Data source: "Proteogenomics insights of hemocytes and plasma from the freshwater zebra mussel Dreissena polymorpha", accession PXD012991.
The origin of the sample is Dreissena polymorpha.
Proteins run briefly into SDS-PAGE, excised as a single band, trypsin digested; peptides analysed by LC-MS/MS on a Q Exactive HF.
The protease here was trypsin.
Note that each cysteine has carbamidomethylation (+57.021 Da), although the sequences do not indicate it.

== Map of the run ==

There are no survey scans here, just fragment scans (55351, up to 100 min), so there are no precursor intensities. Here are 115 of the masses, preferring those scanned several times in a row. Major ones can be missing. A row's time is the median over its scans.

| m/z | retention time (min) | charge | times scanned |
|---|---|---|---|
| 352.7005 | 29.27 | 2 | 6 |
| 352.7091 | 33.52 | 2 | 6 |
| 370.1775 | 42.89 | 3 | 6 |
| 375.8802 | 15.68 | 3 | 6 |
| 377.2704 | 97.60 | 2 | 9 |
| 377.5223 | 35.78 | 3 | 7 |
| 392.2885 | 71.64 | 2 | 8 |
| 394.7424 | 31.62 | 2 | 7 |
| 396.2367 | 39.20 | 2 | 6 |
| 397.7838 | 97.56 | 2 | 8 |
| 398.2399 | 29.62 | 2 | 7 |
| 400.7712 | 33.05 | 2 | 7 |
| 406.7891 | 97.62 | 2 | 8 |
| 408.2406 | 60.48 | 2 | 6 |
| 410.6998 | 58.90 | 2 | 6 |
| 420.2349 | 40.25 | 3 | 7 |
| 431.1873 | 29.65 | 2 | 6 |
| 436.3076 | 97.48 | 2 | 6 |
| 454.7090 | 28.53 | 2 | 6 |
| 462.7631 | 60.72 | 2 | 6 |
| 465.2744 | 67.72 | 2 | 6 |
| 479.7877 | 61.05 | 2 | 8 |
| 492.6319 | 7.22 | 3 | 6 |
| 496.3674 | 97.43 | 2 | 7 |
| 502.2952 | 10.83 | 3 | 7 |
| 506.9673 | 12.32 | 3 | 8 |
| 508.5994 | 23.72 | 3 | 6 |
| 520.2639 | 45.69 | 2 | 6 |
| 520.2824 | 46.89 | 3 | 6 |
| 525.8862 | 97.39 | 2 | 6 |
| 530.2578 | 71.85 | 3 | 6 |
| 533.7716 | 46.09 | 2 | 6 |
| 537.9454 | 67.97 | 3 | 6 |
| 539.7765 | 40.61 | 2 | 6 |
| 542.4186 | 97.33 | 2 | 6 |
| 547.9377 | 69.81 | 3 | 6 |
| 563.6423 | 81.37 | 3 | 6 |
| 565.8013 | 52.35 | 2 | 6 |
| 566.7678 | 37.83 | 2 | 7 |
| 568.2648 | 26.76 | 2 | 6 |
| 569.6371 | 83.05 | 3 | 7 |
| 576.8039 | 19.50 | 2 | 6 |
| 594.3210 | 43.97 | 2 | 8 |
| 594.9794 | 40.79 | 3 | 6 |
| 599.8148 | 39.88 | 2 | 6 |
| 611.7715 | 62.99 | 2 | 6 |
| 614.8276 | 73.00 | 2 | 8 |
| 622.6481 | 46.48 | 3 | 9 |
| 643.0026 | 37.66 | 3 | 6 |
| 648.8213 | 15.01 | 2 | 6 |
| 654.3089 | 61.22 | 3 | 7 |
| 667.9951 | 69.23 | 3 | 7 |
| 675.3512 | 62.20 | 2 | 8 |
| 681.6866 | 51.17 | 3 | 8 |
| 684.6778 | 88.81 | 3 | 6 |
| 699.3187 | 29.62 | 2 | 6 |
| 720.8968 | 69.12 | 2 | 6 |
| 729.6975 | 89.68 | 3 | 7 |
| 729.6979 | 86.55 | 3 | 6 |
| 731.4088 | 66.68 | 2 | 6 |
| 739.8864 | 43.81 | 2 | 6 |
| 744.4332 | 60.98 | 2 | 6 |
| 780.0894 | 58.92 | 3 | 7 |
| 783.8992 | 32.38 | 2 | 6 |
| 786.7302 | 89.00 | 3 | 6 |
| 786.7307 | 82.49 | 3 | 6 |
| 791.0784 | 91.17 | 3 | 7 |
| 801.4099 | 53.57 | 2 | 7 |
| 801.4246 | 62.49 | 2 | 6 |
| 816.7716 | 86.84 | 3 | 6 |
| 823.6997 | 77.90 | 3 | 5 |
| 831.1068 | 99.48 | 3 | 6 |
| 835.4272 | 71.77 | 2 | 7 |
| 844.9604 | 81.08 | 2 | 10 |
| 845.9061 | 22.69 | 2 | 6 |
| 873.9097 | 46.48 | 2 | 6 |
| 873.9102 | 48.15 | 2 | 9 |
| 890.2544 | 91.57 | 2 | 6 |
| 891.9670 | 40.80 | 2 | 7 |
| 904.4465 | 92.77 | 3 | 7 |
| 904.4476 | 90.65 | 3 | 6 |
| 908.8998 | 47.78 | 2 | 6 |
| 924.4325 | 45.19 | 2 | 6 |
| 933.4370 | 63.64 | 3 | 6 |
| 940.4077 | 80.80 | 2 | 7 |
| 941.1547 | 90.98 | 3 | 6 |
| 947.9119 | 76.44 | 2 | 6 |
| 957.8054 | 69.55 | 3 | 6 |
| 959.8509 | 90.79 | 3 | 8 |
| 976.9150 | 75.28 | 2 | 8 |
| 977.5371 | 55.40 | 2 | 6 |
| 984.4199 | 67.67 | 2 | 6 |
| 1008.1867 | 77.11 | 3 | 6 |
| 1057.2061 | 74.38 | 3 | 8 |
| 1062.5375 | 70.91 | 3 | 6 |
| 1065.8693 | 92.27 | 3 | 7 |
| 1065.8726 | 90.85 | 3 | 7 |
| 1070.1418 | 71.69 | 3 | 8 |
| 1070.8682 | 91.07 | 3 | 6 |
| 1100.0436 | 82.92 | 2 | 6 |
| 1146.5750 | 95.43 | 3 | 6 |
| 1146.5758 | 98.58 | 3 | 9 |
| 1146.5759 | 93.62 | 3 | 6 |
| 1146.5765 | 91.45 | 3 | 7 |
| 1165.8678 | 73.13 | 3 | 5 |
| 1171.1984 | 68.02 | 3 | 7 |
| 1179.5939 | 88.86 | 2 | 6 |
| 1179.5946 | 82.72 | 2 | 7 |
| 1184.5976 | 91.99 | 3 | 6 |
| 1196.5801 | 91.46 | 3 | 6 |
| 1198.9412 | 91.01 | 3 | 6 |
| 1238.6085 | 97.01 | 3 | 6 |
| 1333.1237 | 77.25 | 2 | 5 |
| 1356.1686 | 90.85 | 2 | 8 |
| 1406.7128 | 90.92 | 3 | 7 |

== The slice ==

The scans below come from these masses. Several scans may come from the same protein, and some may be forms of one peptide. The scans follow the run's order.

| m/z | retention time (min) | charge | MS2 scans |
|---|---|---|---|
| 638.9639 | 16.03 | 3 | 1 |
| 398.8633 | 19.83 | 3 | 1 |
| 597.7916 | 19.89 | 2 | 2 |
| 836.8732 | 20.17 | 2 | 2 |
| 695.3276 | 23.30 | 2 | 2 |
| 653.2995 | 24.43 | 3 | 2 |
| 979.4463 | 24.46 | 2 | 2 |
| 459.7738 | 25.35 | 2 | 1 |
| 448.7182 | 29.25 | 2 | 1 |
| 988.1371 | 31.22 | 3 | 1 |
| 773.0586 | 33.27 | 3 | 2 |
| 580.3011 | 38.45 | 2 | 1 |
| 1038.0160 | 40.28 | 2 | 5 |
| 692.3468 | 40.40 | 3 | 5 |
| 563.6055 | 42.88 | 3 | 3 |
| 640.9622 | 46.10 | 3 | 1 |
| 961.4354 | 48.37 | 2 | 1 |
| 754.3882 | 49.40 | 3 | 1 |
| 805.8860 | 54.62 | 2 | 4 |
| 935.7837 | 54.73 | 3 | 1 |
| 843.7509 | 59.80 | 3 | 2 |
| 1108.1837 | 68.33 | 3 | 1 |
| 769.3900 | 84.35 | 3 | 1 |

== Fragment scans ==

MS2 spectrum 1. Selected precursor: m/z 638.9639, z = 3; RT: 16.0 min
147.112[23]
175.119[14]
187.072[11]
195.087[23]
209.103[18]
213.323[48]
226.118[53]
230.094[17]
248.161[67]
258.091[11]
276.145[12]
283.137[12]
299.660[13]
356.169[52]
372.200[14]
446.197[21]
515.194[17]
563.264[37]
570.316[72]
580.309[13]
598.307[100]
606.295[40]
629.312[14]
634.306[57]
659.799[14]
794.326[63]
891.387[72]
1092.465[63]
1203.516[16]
Fragment ions: 147.112 = y(1) | 248.161 = y(2) | 563.264 = y(5) | 634.306 = y(6) | 794.326 = y(7) | 891.387 = y(8) | 446.197 = y(8)^2 | 1092.465 = y(11) | 598.307 = b(6) | 299.660 = b(6)^2 | 1203.516 = y(12)-NH3 | 226.118 = b(3)-NH3 | 372.200 = b(4)-H2O | 580.309 = b(6)-H2O | 570.316 = a(6) | 187.072 = GE internal | 209.103 = AH internal | 230.094 = PC-CO internal | 258.091 = PC internal | 283.137 = PQG internal | 356.169 = FAH internal | 515.194 = PCAGE internal
Candidates, best first:
1. GGKFAHPQGGSPCAGEETK [90%]

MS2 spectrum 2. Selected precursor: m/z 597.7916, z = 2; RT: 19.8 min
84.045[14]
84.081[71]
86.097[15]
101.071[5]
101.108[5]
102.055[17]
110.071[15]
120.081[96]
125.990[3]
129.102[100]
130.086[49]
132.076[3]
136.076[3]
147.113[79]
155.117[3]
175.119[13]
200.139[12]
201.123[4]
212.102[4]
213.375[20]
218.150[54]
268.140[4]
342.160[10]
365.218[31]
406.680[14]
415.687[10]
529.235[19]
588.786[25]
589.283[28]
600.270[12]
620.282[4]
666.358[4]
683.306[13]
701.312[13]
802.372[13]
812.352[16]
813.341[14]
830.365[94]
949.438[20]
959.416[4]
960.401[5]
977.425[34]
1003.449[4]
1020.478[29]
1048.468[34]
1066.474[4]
Fragment ions: 147.113 = y(1) | 218.150 = y(2) | 365.218 = y(3) | 529.235 = b(4) | 600.270 = b(5) | 701.312 = b(6) | 830.365 = b(7) | 415.687 = b(7)^2 | 977.425 = b(8) | 1048.468 = b(9) | 129.102 = y(1)-H2O | 130.086 = y(1)-NH3 | 200.139 = y(2)-H2O | 201.123 = y(2)-NH3 | 268.140 = b(2)-NH3 | 683.306 = b(6)-H2O | 342.160 = b(6)-H2O^2 | 812.352 = b(7)-H2O | 813.341 = b(7)-NH3 | 406.680 = b(7)-H2O^2 | 959.416 = b(8)-H2O | 960.401 = b(8)-NH3 | 101.071 = a(1) | 802.372 = a(7) | 949.438 = a(8) | 1020.478 = a(9) | 588.786 = precursor-H2O^2 | 589.283 = precursor-NH3^2 | 84.045 = Imm-E-H2O | 84.081 = Imm-K-NH3 | 101.108 = Imm-K | 102.055 = Imm-E | 120.081 = Imm-F
Candidates, best first:
1. QREDATEFAK [99%]

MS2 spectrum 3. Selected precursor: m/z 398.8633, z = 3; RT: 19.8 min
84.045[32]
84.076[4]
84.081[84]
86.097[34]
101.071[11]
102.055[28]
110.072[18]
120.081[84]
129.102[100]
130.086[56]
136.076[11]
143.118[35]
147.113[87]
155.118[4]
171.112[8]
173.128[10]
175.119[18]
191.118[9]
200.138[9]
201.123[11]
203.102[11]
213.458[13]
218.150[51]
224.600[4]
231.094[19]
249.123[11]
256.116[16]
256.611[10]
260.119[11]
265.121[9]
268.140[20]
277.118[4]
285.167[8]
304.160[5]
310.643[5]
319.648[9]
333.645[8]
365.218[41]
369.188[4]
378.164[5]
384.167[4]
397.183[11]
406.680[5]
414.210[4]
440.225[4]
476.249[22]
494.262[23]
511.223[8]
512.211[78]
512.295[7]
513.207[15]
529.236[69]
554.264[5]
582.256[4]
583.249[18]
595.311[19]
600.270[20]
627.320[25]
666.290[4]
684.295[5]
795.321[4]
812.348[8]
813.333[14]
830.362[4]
The same neutral mass as scan 2, at another charge and at about the same time. Recurring here: scan 2's b(4), b(5), b(7), y(1), y(2) and y(3).
Fragment ions: 147.113 = y(1) | 218.150 = y(2) | 365.218 = y(3) | 494.262 = y(4) | 595.311 = y(5) | 285.167 = b(2) | 414.210 = b(3) | 529.236 = b(4) | 265.121 = b(4)^2 | 600.270 = b(5) | 830.362 = b(7) | 129.102 = y(1)-H2O | 130.086 = y(1)-NH3 | 200.138 = y(2)-H2O | 201.123 = y(2)-NH3 | 476.249 = y(4)-H2O | 268.140 = b(2)-NH3 | 397.183 = b(3)-NH3 | 511.223 = b(4)-H2O | 512.211 = b(4)-NH3 | 256.116 = b(4)-H2O^2 | 256.611 = b(4)-NH3^2 | 583.249 = b(5)-NH3 | 684.295 = b(6)-NH3 | 812.348 = b(7)-H2O | 813.333 = b(7)-NH3 | 406.680 = b(7)-H2O^2 | 101.071 = a(1) | 249.123 = EF-CO internal | 277.118 = EF internal | 378.164 = TEF internal | 84.045 = Imm-E-H2O | 84.081 = Imm-K-NH3 | 102.055 = Imm-E | 120.081 = Imm-F
Candidates, best first:
1. QREDATEFAK [99%]

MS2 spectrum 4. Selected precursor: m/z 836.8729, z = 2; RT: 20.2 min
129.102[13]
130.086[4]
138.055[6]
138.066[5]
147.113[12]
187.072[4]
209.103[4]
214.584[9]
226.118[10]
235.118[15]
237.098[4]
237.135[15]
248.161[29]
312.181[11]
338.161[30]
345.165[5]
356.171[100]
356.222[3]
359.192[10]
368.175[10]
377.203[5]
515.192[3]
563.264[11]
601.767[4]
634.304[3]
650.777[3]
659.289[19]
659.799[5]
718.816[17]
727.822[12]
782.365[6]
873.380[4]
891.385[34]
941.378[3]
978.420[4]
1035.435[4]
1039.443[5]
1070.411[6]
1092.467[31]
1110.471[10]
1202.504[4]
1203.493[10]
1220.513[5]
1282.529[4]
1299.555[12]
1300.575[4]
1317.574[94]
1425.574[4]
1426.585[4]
Against scan 1, this peptide measures about 242.14 Da lighter. Shared peaks include scan 1's y(1), y(2), y(5), y(6), y(8) and y(11). Shifted by that mass: that scan's b(6) to 356.171 (b(3) here).
Fragment ions: 147.113 = y(1) | 248.161 = y(2) | 377.203 = y(3) | 563.264 = y(5) | 634.304 = y(6) | 891.385 = y(8) | 978.420 = y(9) | 1035.435 = y(10) | 1092.467 = y(11) | 1220.513 = y(12) | 1317.574 = y(13) | 659.289 = y(13)^2 | 727.822 = y(14)^2 | 356.171 = b(3) | 782.365 = b(8) | 1039.443 = b(10) | 1110.471 = b(11) | 1425.574 = b(14) | 129.102 = y(1)-H2O | 130.086 = y(1)-NH3 | 359.192 = y(3)-H2O | 873.380 = y(8)-H2O | 1202.504 = y(12)-H2O | 1203.493 = y(12)-NH3 | 601.767 = y(12)-H2O^2 | 1299.555 = y(13)-H2O | 650.777 = y(13)-NH3^2 | 718.816 = y(14)-H2O^2 | 338.161 = b(3)-H2O | 187.072 = GE internal | 209.103 = AH internal | 226.118 = PQ internal | 235.118 = HP internal | 515.192 = PCAGE internal | 1426.585 = b(14) 13C
Candidates, best first:
1. FAHPQGGSPCAGEETK [99%]

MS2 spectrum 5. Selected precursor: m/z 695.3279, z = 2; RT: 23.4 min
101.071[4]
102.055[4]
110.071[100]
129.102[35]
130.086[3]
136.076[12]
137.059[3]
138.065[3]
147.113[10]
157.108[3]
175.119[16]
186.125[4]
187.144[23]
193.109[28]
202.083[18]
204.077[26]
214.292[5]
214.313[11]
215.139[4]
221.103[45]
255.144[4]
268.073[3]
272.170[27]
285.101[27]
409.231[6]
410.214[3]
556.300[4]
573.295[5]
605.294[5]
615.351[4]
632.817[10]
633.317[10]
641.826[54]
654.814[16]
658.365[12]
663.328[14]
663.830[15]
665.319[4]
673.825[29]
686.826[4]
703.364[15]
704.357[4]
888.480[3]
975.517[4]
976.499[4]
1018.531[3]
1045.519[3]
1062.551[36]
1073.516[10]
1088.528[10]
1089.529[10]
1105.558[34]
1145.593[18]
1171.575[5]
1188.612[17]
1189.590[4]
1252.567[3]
Fragment ions: 175.119 = y(1) | 272.170 = y(2) | 409.231 = y(3) | 556.300 = y(4) | 703.364 = y(5) | 888.480 = y(7) | 975.517 = y(8) | 1062.551 = y(9) | 605.294 = y(10)^2 | 157.108 = y(1)-H2O | 255.144 = y(2)-NH3 | 1045.519 = y(9)-NH3 | 1145.593 = y(10)-CH4SO | 573.295 = y(10)-CH4SO^2 | 663.328 = precursor-CH4SO^2 | 110.071 = Imm-H | 663.830 = precursor-CH4SO^2 13C
Candidates, best first:
1. (+43.01)-HM(+15.99)SSGKFFHPR [30%]
2. HM(+15.99)SSGK(+43.01)FFHPR [10%]

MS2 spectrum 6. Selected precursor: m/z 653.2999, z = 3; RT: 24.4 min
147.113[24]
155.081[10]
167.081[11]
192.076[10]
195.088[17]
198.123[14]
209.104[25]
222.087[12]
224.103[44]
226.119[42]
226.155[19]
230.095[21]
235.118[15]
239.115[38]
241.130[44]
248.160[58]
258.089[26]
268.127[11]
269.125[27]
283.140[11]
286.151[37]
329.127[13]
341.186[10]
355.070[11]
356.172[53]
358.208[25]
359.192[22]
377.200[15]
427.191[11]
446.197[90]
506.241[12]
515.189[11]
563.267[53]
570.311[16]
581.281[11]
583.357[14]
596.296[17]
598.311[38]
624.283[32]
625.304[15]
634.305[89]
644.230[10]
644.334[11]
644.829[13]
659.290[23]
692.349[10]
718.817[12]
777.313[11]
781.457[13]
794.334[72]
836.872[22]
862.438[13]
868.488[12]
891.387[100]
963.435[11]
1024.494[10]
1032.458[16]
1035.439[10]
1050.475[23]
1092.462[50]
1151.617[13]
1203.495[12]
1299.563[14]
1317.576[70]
Relative to scan 1, the neutral mass is about 43.01 Da heavier. Shared peaks include scan 1's y(1), y(2), y(5), y(6), y(7), y(8), y(8)^2 and y(11).
Fragment ions: 147.113 = y(1) | 248.160 = y(2) | 377.200 = y(3) | 506.241 = y(4) | 563.267 = y(5) | 634.305 = y(6) | 794.334 = y(7) | 891.387 = y(8) | 446.197 = y(8)^2 | 1035.439 = y(10) | 1092.462 = y(11) | 1317.576 = y(13) | 659.290 = y(13)^2 | 836.872 = y(16)^2 | 286.151 = b(3) | 359.192 = y(3)-H2O | 777.313 = y(7)-NH3 | 1203.495 = y(12)-NH3 | 1299.563 = y(13)-H2O | 718.817 = y(14)-H2O^2 | 269.125 = b(3)-NH3 | 624.283 = b(6)-NH3 | 963.435 = b(10)-NH3 | 1050.475 = b(11)-NH3 | 198.123 = PQ-CO internal | 209.104 = AH internal | 226.119 = PQ internal | 230.095 = PC-CO internal | 235.118 = HP internal | 258.089 = PC internal | 283.140 = PQG internal | 329.127 = PCA internal | 356.172 = FAH internal | 427.191 = PQGGS internal | 515.189 = PCAGE internal | 644.230 = PCAGEE internal
Candidates, best first:
1. GGK(+43.01)FAHPQGGSPCAGEETK [90%]

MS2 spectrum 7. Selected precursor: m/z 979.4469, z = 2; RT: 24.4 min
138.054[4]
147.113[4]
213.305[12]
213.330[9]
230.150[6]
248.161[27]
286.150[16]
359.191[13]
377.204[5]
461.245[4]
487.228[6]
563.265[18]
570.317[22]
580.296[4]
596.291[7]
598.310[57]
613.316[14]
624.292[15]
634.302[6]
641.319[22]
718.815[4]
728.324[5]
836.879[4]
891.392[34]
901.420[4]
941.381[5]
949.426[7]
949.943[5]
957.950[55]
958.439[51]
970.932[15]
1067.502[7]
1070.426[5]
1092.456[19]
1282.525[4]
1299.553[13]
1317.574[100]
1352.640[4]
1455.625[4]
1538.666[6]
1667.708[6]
The same neutral mass as scan 6, in a different charge state and at about the same time. The peaks in common include scan 6's y(2), y(3), y(5), y(6), y(8), y(11), y(13) and y(16)^2.
Fragment ions: 147.113 = y(1) | 248.161 = y(2) | 377.204 = y(3) | 563.265 = y(5) | 634.302 = y(6) | 891.392 = y(8) | 1092.456 = y(11) | 1317.574 = y(13) | 836.879 = y(16)^2 | 286.150 = b(3) | 641.319 = b(6) | 1067.502 = b(11) | 230.150 = y(2)-H2O | 359.191 = y(3)-H2O | 1299.553 = y(13)-H2O | 718.815 = y(14)-H2O^2 | 487.228 = b(5)-NH3 | 624.292 = b(6)-NH3 | 613.316 = a(6) | 970.932 = precursor-NH3^2
Candidates, best first:
1. GGK(+43.01)FAHPQGGSPCAGEETK [85%]
2. (+43.01)-GGKFAHPQGGSPCAGEETK [5%]

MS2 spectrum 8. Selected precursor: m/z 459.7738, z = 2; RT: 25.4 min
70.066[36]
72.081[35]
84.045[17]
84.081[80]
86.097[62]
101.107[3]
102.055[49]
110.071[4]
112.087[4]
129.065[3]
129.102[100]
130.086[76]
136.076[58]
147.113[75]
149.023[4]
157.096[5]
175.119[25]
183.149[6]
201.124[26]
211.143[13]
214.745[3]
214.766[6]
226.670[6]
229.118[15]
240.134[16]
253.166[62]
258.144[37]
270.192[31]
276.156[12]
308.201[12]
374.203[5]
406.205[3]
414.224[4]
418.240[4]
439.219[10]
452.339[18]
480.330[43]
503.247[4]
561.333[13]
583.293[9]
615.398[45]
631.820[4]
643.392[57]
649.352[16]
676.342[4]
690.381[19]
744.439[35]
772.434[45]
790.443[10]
Fragment ions: 147.113 = y(1) | 276.156 = y(2) | 439.219 = y(3) | 649.352 = y(5) | 270.192 = b(2) | 480.330 = b(4) | 643.392 = b(5) | 772.434 = b(6) | 129.102 = y(1)-H2O | 130.086 = y(1)-NH3 | 258.144 = y(2)-H2O | 253.166 = b(2)-NH3 | 615.398 = a(5) | 744.439 = a(6) | 183.149 = PL-CO internal | 211.143 = PL internal | 503.247 = PLYE internal | 70.066 = Imm-P | 84.045 = Imm-E-H2O | 84.081 = Imm-K-NH3 | 86.097 = Imm-L/I | 101.107 = Imm-K | 102.055 = Imm-E | 112.087 = Imm-R-NH3 | 136.076 = Imm-Y
Candidates, best first:
1. LRPLYEK [90%]

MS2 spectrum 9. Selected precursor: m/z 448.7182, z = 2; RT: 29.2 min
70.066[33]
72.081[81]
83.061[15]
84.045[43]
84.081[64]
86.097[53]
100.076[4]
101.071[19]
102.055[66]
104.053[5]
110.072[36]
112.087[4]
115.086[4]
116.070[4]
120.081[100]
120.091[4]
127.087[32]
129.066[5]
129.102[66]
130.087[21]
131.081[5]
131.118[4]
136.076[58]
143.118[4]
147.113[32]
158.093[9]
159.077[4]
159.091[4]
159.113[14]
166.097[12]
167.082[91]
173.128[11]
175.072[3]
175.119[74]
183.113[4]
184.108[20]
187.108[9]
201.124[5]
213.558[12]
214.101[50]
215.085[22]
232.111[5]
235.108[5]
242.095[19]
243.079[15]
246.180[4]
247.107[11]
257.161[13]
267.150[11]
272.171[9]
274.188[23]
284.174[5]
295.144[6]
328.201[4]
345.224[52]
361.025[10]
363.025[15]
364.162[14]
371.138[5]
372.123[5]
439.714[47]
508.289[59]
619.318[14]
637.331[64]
Fragment ions: 175.119 = y(1) | 274.188 = y(2) | 345.224 = y(3) | 508.289 = y(4) | 637.331 = y(5) | 158.093 = y(1)-NH3 | 257.161 = y(2)-NH3 | 328.201 = y(3)-NH3 | 619.318 = y(5)-H2O | 242.095 = b(2)-H2O | 243.079 = b(2)-NH3 | 371.138 = b(3)-H2O | 372.123 = b(3)-NH3 | 101.071 = a(1) | 232.111 = a(2) | 439.714 = precursor-H2O^2 | 72.081 = Imm-V | 84.045 = Imm-E-H2O | 102.055 = Imm-E | 104.053 = Imm-M | 112.087 = Imm-R-NH3 | 136.076 = Imm-Y
Candidates, best first:
1. QMEYAVR [99%]

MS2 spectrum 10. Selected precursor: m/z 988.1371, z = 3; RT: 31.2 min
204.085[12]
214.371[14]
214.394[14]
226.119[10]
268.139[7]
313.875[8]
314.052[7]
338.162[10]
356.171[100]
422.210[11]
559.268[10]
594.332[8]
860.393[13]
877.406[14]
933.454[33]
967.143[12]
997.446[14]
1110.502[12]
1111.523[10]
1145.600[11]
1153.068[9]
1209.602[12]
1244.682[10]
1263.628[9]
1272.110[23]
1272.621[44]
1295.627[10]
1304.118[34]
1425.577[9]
Relative to scan 4, this peptide measures about 1289.66 Da heavier. The peaks in common include scan 4's b(3) and b(14). Shifted by that mass, divided by the ion's charge: scan 4's y(13)^2 to 1304.118 (y(25)^2 here).
Fragment ions: 422.210 = y(4) | 559.268 = y(5) | 860.393 = y(8) | 997.446 = y(9) | 1209.602 = y(11) | 1304.118 = y(25)^2 | 356.171 = b(3) | 1425.577 = b(14) | 877.406 = b(17)^2 | 594.332 = y(6)-CH4SO | 933.454 = y(9)-CH4SO | 1145.600 = y(11)-CH4SO | 1244.682 = y(12)-CH4SO | 1272.110 = y(25)-CH4SO^2 | 1295.627 = y(25)-NH3^2 | 338.162 = b(3)-H2O | 226.119 = PQ internal | 1272.621 = y(25)-CH4SO^2 13C
Candidates, best first:
1. FAHPQGGSPCAGEETKVVLHSDVHAGM(+15.99)K [90%]

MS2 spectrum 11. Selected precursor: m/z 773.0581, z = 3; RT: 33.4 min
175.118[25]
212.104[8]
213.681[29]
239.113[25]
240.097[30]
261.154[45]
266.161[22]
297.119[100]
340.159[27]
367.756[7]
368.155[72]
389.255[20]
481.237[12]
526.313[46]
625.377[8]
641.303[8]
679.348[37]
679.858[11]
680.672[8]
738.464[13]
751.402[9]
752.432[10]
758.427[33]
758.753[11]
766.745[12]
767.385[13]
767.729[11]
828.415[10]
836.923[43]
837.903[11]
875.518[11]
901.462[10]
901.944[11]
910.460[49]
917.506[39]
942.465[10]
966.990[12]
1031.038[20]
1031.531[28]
Fragment ions: 261.154 = y(3) | 389.255 = y(4) | 526.313 = y(5) | 625.377 = y(6) | 738.464 = y(7) | 875.518 = y(8) | 679.348 = y(12)^2 | 836.923 = y(15)^2 | 910.460 = y(16)^2 | 966.990 = y(17)^2 | 1031.038 = y(19)^2 | 1031.531 = b(10) | 901.462 = y(16)-H2O^2 | 901.944 = y(16)-NH3^2 | 239.113 = b(2)-H2O | 240.097 = b(2)-NH3 | 297.119 = b(3)-NH3 | 368.155 = b(4)-NH3 | 481.237 = b(5)-NH3 | 828.415 = b(8)-NH3 | 942.465 = b(9)-H2O | 837.903 = b(15)-H2O^2 | 767.385 = precursor-NH3^3 | 266.161 = HK internal
Candidates, best first:
1. QQGALFSLDACNHHLVHKGGK [99%]

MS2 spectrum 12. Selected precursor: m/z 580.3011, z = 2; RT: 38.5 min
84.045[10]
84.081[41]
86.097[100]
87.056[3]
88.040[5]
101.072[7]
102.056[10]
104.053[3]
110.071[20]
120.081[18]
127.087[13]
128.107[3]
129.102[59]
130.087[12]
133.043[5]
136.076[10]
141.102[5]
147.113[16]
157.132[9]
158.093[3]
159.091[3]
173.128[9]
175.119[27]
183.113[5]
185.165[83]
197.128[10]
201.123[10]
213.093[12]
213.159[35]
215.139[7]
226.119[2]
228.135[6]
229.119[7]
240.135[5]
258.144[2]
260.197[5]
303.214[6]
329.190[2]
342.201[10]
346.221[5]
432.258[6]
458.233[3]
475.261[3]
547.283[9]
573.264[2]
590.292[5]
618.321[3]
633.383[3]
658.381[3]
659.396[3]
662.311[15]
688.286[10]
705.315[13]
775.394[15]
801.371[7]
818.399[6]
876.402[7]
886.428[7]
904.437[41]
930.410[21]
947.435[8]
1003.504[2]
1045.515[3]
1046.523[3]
Fragment ions: 175.119 = y(1) | 346.221 = y(2) | 475.261 = y(3) | 590.292 = y(4) | 705.315 = y(5) | 818.399 = y(6) | 947.435 = y(7) | 213.159 = b(2) | 342.201 = b(3) | 158.093 = y(1)-NH3 | 329.190 = y(2)-NH3 | 458.233 = y(3)-NH3 | 573.264 = y(4)-NH3 | 688.286 = y(5)-NH3 | 801.371 = y(6)-NH3 | 930.410 = y(7)-NH3 | 185.165 = a(2) | 201.123 = VE-CO internal | 229.119 = VE internal | 84.045 = Imm-E-H2O | 86.097 = Imm-L/I | 88.040 = Imm-D | 102.056 = Imm-E
Candidates, best first:
1. LVEIDDEK(+43.01)R [90%]

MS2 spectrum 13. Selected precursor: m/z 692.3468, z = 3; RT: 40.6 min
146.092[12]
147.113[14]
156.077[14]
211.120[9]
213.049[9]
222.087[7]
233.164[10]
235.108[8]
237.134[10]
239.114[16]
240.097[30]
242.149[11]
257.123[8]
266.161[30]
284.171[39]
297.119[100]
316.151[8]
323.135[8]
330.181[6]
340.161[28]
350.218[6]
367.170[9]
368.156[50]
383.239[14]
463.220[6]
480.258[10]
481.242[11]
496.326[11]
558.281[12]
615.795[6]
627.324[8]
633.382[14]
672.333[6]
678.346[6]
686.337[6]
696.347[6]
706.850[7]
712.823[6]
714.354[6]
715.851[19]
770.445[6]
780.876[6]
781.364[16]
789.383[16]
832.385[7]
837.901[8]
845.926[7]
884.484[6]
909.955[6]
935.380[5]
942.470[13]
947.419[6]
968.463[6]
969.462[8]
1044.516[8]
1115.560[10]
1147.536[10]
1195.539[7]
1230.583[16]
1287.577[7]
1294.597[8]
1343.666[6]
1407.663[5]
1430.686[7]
Against scan 11, this peptide measures about 242.13 Da lighter. Moved by the same mass, divided by the ion's charge: scan 11's y(5) to 284.171 (y(2) here), y(6) to 383.239 (y(3) here), y(7) to 496.326 (y(4) here), y(8) to 633.382 (y(5) here), y(12)^2 to 558.281 (y(9)^2 here).
Fragment ions: 147.113 = y(1) | 284.171 = y(2) | 383.239 = y(3) | 496.326 = y(4) | 633.382 = y(5) | 770.445 = y(6) | 884.484 = y(7) | 1044.516 = y(8) | 1115.560 = y(9) | 558.281 = y(9)^2 | 1230.583 = y(10) | 615.795 = y(10)^2 | 1343.666 = y(11) | 672.333 = y(11)^2 | 1430.686 = y(12) | 715.851 = y(12)^2 | 789.383 = y(13)^2 | 845.926 = y(14)^2 | 909.955 = y(16)^2 | 257.123 = b(2) | 266.161 = y(2)-H2O | 706.850 = y(12)-H2O^2 | 780.876 = y(13)-NH3^2 | 239.114 = b(2)-H2O | 240.097 = b(2)-NH3 | 297.119 = b(3)-NH3 | 367.170 = b(4)-H2O | 368.156 = b(4)-NH3 | 480.258 = b(5)-H2O | 481.242 = b(5)-NH3 | 627.324 = b(6)-H2O | 714.354 = b(7)-H2O | 942.470 = b(9)-H2O | 1287.577 = b(12)-H2O | 712.823 = b(13)-H2O^2 | 837.901 = b(15)-H2O^2 | 686.337 = precursor-H2O^3 | 235.108 = FS internal | 237.134 = VH internal | 242.149 = GAL internal | 316.151 = SLD internal | 350.218 = HLV internal | 463.220 = FSLD internal
Candidates, best first:
1. QQGALFSLDACNHHLVHK [99%]

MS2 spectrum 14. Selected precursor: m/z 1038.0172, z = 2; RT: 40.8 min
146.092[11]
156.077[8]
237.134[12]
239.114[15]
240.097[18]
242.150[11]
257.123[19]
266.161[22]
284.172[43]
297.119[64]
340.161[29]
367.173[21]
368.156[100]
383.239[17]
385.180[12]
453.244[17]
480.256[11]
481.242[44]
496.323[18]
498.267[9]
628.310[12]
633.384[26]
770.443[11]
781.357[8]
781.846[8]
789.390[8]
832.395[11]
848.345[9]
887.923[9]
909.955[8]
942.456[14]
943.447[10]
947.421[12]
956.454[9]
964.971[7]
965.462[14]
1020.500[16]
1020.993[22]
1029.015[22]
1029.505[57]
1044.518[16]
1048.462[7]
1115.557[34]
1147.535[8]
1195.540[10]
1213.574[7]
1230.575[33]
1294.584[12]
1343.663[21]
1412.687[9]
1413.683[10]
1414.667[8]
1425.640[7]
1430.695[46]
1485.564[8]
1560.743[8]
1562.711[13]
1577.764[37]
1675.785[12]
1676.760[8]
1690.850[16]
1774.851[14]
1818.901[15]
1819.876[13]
Same neutral mass as scan 13, in a different charge state and at about the same time. The peaks in common include that scan's y(6), y(8), y(9), y(10), y(11), y(12), y(13)^2 and y(16)^2.
Fragment ions: 284.172 = y(2) | 383.239 = y(3) | 496.323 = y(4) | 633.384 = y(5) | 770.443 = y(6) | 1044.518 = y(8) | 1115.557 = y(9) | 1230.575 = y(10) | 1343.663 = y(11) | 1430.695 = y(12) | 1577.764 = y(13) | 789.390 = y(13)^2 | 1690.850 = y(14) | 1818.901 = y(16) | 909.955 = y(16)^2 | 257.123 = b(2) | 385.180 = b(4) | 498.267 = b(5) | 964.971 = b(17)^2 | 266.161 = y(2)-H2O | 1412.687 = y(12)-H2O | 1413.683 = y(12)-NH3 | 1560.743 = y(13)-NH3 | 965.462 = y(17)-NH3^2 | 239.114 = b(2)-H2O | 240.097 = b(2)-NH3 | 297.119 = b(3)-NH3 | 367.173 = b(4)-H2O | 368.156 = b(4)-NH3 | 480.256 = b(5)-H2O | 481.242 = b(5)-NH3 | 628.310 = b(6)-NH3 | 942.456 = b(9)-H2O | 943.447 = b(9)-NH3 | 1425.640 = b(13)-NH3 | 781.357 = b(14)-H2O^2 | 781.846 = b(14)-NH3^2 | 1675.785 = b(15)-NH3 | 1774.851 = b(16)-NH3 | 887.923 = b(16)-NH3^2 | 956.454 = b(17)-NH3^2 | 1029.015 = precursor-H2O^2 | 1029.505 = precursor-NH3^2 | 237.134 = VH internal | 242.150 = GAL internal
Candidates, best first:
1. QQGALFSLDACNHHLVHK [99%]

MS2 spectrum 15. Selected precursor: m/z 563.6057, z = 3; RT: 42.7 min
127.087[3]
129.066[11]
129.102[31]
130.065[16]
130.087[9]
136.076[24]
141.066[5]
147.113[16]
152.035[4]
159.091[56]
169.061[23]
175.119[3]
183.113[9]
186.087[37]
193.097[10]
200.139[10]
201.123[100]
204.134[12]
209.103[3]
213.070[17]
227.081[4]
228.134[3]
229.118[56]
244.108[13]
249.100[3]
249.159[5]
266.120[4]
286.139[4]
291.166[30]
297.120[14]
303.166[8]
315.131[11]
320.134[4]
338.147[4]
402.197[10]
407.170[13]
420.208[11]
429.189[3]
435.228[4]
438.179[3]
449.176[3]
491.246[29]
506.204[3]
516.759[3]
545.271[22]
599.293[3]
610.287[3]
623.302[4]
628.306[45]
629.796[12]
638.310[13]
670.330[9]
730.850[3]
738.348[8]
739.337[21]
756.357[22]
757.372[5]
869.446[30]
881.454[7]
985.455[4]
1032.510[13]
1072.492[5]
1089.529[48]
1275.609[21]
Fragment ions: 147.113 = y(1) | 204.134 = y(2) | 291.166 = y(3) | 420.208 = y(4) | 491.246 = y(5) | 628.306 = y(6) | 756.357 = y(7) | 869.446 = y(8) | 435.228 = y(8)^2 | 1032.510 = y(9) | 516.759 = y(9)^2 | 1089.529 = y(10) | 545.271 = y(10)^2 | 1275.609 = y(11) | 638.310 = y(11)^2 | 730.850 = y(13)^2 | 229.118 = b(2) | 286.139 = b(3) | 129.102 = y(1)-H2O | 130.087 = y(1)-NH3 | 402.197 = y(4)-H2O | 738.348 = y(7)-H2O | 739.337 = y(7)-NH3 | 629.796 = y(11)-NH3^2 | 201.123 = a(2) | 186.087 = GQ internal | 209.103 = HA internal | 244.108 = WG internal | 297.120 = EGQ-H2O internal | 315.131 = EGQ internal | 320.134 = HAE-H2O internal | 338.147 = HAE internal | 407.170 = WGY internal | 429.189 = GQWG internal | 136.076 = Imm-Y | 159.091 = Imm-W
Candidates, best first:
1. VEGQWGYIQHAESGK [99%]

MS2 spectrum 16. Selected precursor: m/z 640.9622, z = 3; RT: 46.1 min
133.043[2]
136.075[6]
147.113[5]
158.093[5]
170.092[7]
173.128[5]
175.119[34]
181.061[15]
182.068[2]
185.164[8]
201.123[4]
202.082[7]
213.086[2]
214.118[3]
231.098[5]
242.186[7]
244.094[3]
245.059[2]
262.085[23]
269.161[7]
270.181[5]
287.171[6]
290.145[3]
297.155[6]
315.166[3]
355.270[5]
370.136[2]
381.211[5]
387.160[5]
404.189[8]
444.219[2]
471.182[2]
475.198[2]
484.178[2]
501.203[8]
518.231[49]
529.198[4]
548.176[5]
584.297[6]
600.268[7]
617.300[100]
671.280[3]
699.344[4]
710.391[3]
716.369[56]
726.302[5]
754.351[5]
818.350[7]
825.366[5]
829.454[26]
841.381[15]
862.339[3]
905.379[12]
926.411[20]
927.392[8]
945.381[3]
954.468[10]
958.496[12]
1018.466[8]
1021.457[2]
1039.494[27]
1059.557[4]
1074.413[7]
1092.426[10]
Fragment ions: 175.119 = y(1) | 290.145 = y(2) | 404.189 = y(3) | 518.231 = y(4) | 617.300 = y(5) | 716.369 = y(6) | 829.454 = y(7) | 958.496 = y(8) | 202.082 = b(3) | 315.166 = b(4) | 475.198 = b(5) | 862.339 = b(9) | 1092.426 = b(11) | 158.093 = y(1)-NH3 | 387.160 = y(3)-NH3 | 501.203 = y(4)-NH3 | 600.268 = y(5)-NH3 | 699.344 = y(6)-NH3 | 297.155 = b(4)-H2O | 945.381 = b(10)-H2O | 1074.413 = b(11)-H2O | 287.171 = a(4) | 173.128 = SL-CO internal | 201.123 = SL internal | 213.086 = ET-H2O internal | 214.118 = VN internal | 231.098 = ET internal | 244.094 = NE internal | 133.043 = Imm-C(cam)
Candidates, best first:
1. GGSLCSGNETELVVNNDR [99%]
Likely co-fragmented peptide: IKITVDDDSFK, charge 2, m/z 640.84; its peaks: 147.113 = y(1) | 242.186 = b(2) | 355.270 = b(3) | 381.211 = y(3) | 825.366 = y(7) | 926.411 = y(8) | 1039.494 = y(9)

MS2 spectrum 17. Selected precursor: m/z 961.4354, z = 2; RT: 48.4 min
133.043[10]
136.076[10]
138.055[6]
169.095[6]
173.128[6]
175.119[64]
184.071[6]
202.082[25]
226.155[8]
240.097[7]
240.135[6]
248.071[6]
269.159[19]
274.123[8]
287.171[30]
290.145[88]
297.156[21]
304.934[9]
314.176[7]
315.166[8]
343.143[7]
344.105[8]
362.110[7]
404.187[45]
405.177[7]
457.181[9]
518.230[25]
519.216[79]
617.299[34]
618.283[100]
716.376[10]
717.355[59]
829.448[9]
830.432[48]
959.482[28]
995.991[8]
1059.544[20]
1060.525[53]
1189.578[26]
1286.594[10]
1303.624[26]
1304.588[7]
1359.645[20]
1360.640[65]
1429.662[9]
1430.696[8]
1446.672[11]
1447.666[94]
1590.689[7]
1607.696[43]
Against scan 16, this peptide measures about 0.99 Da heavier. Shared peaks include that scan's b(3), b(4), y(1) and y(2). Moved by the same mass: scan 16's y(3) to 405.177, y(4) to 519.216, y(5) to 618.283, y(6) to 717.355, y(7) to 830.432.
Fragment ions: 175.119 = y(1) | 290.145 = y(2) | 405.177 = y(3) | 519.216 = y(4) | 618.283 = y(5) | 717.355 = y(6) | 830.432 = y(7) | 959.482 = y(8) | 1060.525 = y(9) | 1189.578 = y(10) | 1303.624 = y(11) | 1360.640 = y(12) | 1447.666 = y(13) | 1607.696 = y(14) | 202.082 = b(3) | 315.166 = b(4) | 1304.588 = b(13) | 1429.662 = y(13)-H2O | 1590.689 = y(14)-NH3 | 184.071 = b(3)-H2O | 297.156 = b(4)-H2O | 457.181 = b(5)-H2O | 287.171 = a(4) | 248.071 = CS internal | 274.123 = LC internal | 133.043 = Imm-C(cam)
Candidates, best first:
1. GGSLCSGNETELVVNN(+0.98)DR [75%]
2. GGSLCSGNETELVVN(+0.98)NDR [25%]

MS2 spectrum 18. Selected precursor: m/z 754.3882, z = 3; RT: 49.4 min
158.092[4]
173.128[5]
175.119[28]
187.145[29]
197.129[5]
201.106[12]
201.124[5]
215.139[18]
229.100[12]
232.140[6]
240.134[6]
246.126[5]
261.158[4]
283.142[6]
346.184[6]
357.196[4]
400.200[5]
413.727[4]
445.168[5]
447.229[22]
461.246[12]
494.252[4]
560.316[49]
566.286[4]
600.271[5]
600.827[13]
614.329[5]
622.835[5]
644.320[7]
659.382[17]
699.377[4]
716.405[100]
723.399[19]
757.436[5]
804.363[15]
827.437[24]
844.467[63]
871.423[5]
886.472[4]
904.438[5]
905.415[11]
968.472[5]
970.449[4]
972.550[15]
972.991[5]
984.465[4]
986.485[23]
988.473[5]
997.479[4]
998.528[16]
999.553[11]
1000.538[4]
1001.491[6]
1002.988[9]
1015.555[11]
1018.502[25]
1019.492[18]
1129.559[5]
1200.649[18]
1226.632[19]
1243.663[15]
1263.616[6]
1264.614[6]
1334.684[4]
Fragment ions: 175.119 = y(1) | 232.140 = y(2) | 346.184 = y(3) | 447.229 = y(4) | 560.316 = y(5) | 659.382 = y(6) | 716.405 = y(7) | 844.467 = y(8) | 1015.555 = y(9) | 1243.663 = y(11) | 215.139 = b(2) | 871.423 = b(9) | 1018.502 = b(10) | 158.092 = y(1)-NH3 | 699.377 = y(7)-NH3 | 827.437 = y(8)-NH3 | 413.727 = y(8)-H2O^2 | 998.528 = y(9)-NH3 | 1226.632 = y(11)-NH3 | 986.485 = y(18)-H2O^2 | 197.129 = b(2)-H2O | 187.145 = a(2) | 201.106 = PM-CO internal | 229.100 = PM internal | 400.200 = PMK(+43.01) internal
Candidates, best first:
1. ITGGNDKQGFPMK(+43.01)QGVLTNGR [90%]

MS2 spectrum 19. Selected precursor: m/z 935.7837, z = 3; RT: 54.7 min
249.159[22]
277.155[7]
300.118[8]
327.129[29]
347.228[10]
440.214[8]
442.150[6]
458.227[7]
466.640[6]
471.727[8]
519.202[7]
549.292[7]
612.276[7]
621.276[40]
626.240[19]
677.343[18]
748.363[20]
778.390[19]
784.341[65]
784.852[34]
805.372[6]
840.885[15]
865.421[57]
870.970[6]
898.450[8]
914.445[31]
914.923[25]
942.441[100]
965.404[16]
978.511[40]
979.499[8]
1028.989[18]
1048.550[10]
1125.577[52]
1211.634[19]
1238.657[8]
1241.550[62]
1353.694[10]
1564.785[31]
Fragment ions: 347.228 = y(3) | 549.292 = y(5) | 677.343 = y(7) | 778.390 = y(8) | 865.421 = y(9) | 978.511 = y(10) | 1125.577 = y(11) | 1238.657 = y(12) | 1353.694 = y(13) | 1564.785 = y(15) | 277.155 = b(2) | 748.363 = b(6) | 805.372 = b(7) | 942.441 = b(8) | 471.727 = b(8)^2 | 1241.550 = b(11) | 621.276 = b(11)^2 | 784.341 = b(14)^2 | 840.885 = b(15)^2 | 612.276 = b(11)-H2O^2 | 249.159 = a(2) | 914.445 = a(8) | 300.118 = PSD internal | 327.129 = DPN internal | 440.214 = PNDI internal | 626.240 = PSDPND internal
Candidates, best first:
1. YIAERDGHPSDPNDIFLSTGASDSIK [99%]

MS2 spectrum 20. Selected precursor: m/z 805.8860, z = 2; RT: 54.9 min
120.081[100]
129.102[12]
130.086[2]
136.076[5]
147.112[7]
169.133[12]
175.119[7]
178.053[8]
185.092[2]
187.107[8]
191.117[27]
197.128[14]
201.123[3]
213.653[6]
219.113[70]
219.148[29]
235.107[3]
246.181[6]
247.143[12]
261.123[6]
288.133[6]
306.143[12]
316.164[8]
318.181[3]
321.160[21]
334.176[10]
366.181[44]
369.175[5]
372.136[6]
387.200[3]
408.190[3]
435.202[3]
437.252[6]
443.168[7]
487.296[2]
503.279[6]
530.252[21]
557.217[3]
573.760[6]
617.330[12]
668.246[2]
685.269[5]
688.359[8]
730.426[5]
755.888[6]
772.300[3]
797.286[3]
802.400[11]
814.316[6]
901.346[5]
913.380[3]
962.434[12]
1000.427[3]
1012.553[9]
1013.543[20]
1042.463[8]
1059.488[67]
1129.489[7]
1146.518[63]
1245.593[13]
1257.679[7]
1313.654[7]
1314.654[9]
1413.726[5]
Fragment ions: 147.112 = y(1) | 246.181 = y(2) | 503.279 = y(4) | 617.330 = y(5) | 688.359 = y(6) | 802.400 = y(7) | 962.434 = y(8) | 1059.488 = y(9) | 530.252 = y(9)^2 | 1146.518 = y(10) | 573.760 = y(10)^2 | 1245.593 = y(11) | 219.113 = b(2) | 366.181 = b(3) | 129.102 = y(1)-H2O | 130.086 = y(1)-NH3 | 1042.463 = y(9)-NH3 | 1129.489 = y(10)-NH3 | 191.117 = a(2) | 185.092 = SP internal | 187.107 = VS internal | 219.148 = FV-CO internal | 247.143 = FV internal | 316.164 = FVS-H2O internal | 318.181 = AFV internal | 334.176 = FVS internal | 443.168 = PCNA internal | 685.269 = PCNANQ internal | 120.081 = Imm-F
Candidates, best first:
1. FAFVSPCNANQEVK [99%]

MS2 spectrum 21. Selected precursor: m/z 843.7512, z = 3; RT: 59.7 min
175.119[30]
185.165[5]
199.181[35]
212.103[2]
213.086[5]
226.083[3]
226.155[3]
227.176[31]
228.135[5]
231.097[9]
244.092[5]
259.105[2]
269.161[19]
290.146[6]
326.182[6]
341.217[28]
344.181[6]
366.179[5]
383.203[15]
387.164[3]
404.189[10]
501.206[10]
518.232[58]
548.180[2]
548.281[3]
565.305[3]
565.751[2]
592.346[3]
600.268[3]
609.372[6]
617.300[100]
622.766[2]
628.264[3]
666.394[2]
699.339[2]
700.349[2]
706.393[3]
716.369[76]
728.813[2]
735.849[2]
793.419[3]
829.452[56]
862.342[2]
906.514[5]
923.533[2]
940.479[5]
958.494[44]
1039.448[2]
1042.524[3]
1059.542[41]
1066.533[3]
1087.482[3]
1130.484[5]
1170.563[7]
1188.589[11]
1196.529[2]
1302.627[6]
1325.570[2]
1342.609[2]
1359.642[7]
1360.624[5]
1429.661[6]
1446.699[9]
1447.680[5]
Relative to scan 16, this peptide measures about 608.37 Da heavier. Recurring here: scan 16's y(1), y(2), y(3), y(4), y(5), y(6), y(7) and y(8). Moved by the same mass: that scan's b(4) to 923.533 (b(9) here).
Fragment ions: 175.119 = y(1) | 290.146 = y(2) | 404.189 = y(3) | 518.232 = y(4) | 617.300 = y(5) | 716.369 = y(6) | 829.452 = y(7) | 958.494 = y(8) | 1059.542 = y(9) | 1188.589 = y(10) | 1302.627 = y(11) | 1359.642 = y(12) | 227.176 = b(2) | 341.217 = b(3) | 609.372 = b(5) | 666.394 = b(6) | 923.533 = b(9) | 735.849 = b(14)^2 | 387.164 = y(3)-NH3 | 501.206 = y(4)-NH3 | 600.268 = y(5)-NH3 | 699.339 = y(6)-NH3 | 940.479 = y(8)-H2O | 1042.524 = y(9)-NH3 | 1429.661 = y(13)-NH3 | 592.346 = b(5)-NH3 | 706.393 = b(7)-NH3 | 793.419 = b(8)-NH3 | 1066.533 = b(10)-NH3 | 199.181 = a(2) | 212.103 = NP internal | 213.086 = ET-H2O internal | 226.083 = NE-H2O internal | 228.135 = IN internal | 231.097 = ET internal | 244.092 = NE internal | 259.105 = SGN internal | 269.161 = PK(+43.01) internal | 326.182 = PK(+43.01)G internal | 344.181 = TEL internal | 383.203 = NPK(+43.01) internal
Candidates, best first:
1. IINPK(+43.01)GGSLCSGNETELVVNNDR [90%]

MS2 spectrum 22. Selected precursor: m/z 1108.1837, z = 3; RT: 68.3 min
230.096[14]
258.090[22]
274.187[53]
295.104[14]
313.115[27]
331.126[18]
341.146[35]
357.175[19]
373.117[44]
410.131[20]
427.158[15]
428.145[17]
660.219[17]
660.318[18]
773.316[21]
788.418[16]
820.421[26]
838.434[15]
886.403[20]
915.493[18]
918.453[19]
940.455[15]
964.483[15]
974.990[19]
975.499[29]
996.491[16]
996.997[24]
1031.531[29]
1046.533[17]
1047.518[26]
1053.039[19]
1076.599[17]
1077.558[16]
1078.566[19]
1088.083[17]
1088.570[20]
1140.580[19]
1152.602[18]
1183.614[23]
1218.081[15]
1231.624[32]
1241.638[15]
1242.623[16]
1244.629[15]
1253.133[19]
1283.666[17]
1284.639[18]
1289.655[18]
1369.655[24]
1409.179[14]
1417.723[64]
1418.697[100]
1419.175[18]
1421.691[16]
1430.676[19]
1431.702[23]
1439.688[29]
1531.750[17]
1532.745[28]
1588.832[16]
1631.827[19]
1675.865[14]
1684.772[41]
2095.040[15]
Fragment ions: 274.187 = y(2) | 1047.518 = y(7) | 940.455 = y(14)^2 | 996.997 = y(15)^2 | 1439.688 = y(23)^2 | 331.126 = b(4) | 1244.629 = y(20)-H2O^2 | 1430.676 = y(23)-H2O^2 | 313.115 = b(4)-H2O | 427.158 = b(5)-H2O | 428.145 = b(5)-NH3
Candidates, best first:
1. GGSENPCDGTEIILCSPIHTHM(+15.99)HWK(+27.99)FVR [25%]

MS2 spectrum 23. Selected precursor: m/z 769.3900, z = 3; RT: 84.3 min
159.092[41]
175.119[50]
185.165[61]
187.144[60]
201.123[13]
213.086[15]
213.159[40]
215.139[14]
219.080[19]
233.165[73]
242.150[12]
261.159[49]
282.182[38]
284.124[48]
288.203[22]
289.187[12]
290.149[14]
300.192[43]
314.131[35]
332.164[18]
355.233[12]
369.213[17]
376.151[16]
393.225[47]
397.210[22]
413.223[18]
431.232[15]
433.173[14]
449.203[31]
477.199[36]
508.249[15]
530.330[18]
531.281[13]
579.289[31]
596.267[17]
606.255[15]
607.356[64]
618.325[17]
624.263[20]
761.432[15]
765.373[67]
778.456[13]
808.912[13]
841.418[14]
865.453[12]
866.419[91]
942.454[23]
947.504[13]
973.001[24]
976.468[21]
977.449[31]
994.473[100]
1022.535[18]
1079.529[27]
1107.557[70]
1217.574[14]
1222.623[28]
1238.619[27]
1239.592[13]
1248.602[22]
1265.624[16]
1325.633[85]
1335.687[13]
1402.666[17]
Fragment ions: 175.119 = y(1) | 288.203 = y(2) | 607.356 = y(5) | 778.456 = y(6) | 1265.624 = y(10) | 433.173 = b(4) | 761.432 = y(6)-NH3 | 947.504 = y(7)-NH3 | 1248.602 = y(10)-NH3 | 159.092 = Imm-W
Candidates, best first:
1. MATEVPADILGDEWK(+43.01)GYVLR [40%]

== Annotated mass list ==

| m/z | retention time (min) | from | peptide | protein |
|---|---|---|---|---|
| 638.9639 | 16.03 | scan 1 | GGKFAHPQGGSPCAGEETK | Uncharacterized protein (A0A9D4KVR5) |
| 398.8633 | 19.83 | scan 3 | QREDATEFAK | 40S ribosomal protein S6 (A0A9D4KD07) |
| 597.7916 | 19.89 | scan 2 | QREDATEFAK | 40S ribosomal protein S6 (A0A9D4KD07) |
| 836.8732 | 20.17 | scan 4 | FAHPQGGSPCAGEETK | Uncharacterized protein (A0A9D4KVR5) |
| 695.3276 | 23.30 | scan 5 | (+43.01)-HM(+15.99)SSGKFFHPR (only a guess) | Uncharacterized protein (A0A9D4KVR5), if the peptide is right |
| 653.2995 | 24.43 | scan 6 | GGK(+43.01)FAHPQGGSPCAGEETK | Uncharacterized protein (A0A9D4KVR5) |
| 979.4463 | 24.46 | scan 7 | GGK(+43.01)FAHPQGGSPCAGEETK (site uncertain) | Uncharacterized protein (A0A9D4KVR5) |
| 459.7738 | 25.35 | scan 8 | LRPLYEK | 40S ribosomal protein S6 (A0A9D4KD07) |
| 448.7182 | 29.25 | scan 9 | QMEYAVR | alanine transaminase (A0A9D4R0U8) |
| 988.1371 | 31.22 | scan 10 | FAHPQGGSPCAGEETKVVLHSDVHAGM(+15.99)K | Uncharacterized protein (A0A9D4KVR5) |
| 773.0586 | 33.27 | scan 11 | QQGALFSLDACNHHLVHKGGK | Uncharacterized protein (A0A9D4KVR5) |
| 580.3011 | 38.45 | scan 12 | LVEIDDEK(+43.01)R | 40S ribosomal protein S6 (A0A9D4KD07) |
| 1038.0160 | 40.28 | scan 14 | QQGALFSLDACNHHLVHK | Uncharacterized protein (A0A9D4KVR5) |
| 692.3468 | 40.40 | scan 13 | QQGALFSLDACNHHLVHK | Uncharacterized protein (A0A9D4KVR5) |
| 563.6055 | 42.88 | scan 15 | VEGQWGYIQHAESGK | Uncharacterized protein (A0A9D4KVR5) |
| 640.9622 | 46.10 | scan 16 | GGSLCSGNETELVVNNDR | Uncharacterized protein (A0A9D4KVR5) |
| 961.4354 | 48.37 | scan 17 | GGSLCSGNETELVVNN(+0.98)DR (site uncertain) | Uncharacterized protein (A0A9D4KVR5) |
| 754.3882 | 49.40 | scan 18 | ITGGNDKQGFPMK(+43.01)QGVLTNGR | 40S ribosomal protein S6 (A0A9D4KD07) |
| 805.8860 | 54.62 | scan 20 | FAFVSPCNANQEVK | Uncharacterized protein (A0A9D4KVR5) |
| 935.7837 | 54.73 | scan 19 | YIAERDGHPSDPNDIFLSTGASDSIK | alanine transaminase (A0A9D4R0U8) |
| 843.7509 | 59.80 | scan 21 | IINPK(+43.01)GGSLCSGNETELVVNNDR | Uncharacterized protein (A0A9D4KVR5) |
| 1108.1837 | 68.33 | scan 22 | GGSENPCDGTEIILCSPIHTHM(+15.99)HWK(+27.99)FVR (only a guess) | Uncharacterized protein (A0A9D4KVR5), if the peptide is right |
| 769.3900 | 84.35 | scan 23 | MATEVPADILGDEWK(+43.01)GYVLR (only a guess) | 40S ribosomal protein S6 (A0A9D4KD07), if the peptide is right |

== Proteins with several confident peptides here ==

- Scans 1, 4, 6, 7, 10, 11, 13, 14, 15, 16, 17, 20 and 21: 9 peptides of Uncharacterized protein (DPMN_089093, A0A9D4KVR5). These scans cover residues 48-148 of its 150 residues. Scans 5 and 22 may belong here too.
- Scans 2, 3, 8, 12 and 18: 4 peptides of 40S ribosomal protein S6 (DPMN_110450, A0A9D4KD07). These scans cover residues 15-30, 52-72 and 203-212 of its 247 residues. Scan 23 may belong here too.
- Scans 9 and 19: 2 peptides of alanine transaminase (DPMN_092291, A0A9D4R0U8). These scans cover residues 43-49 and 151-176 of its 507 residues.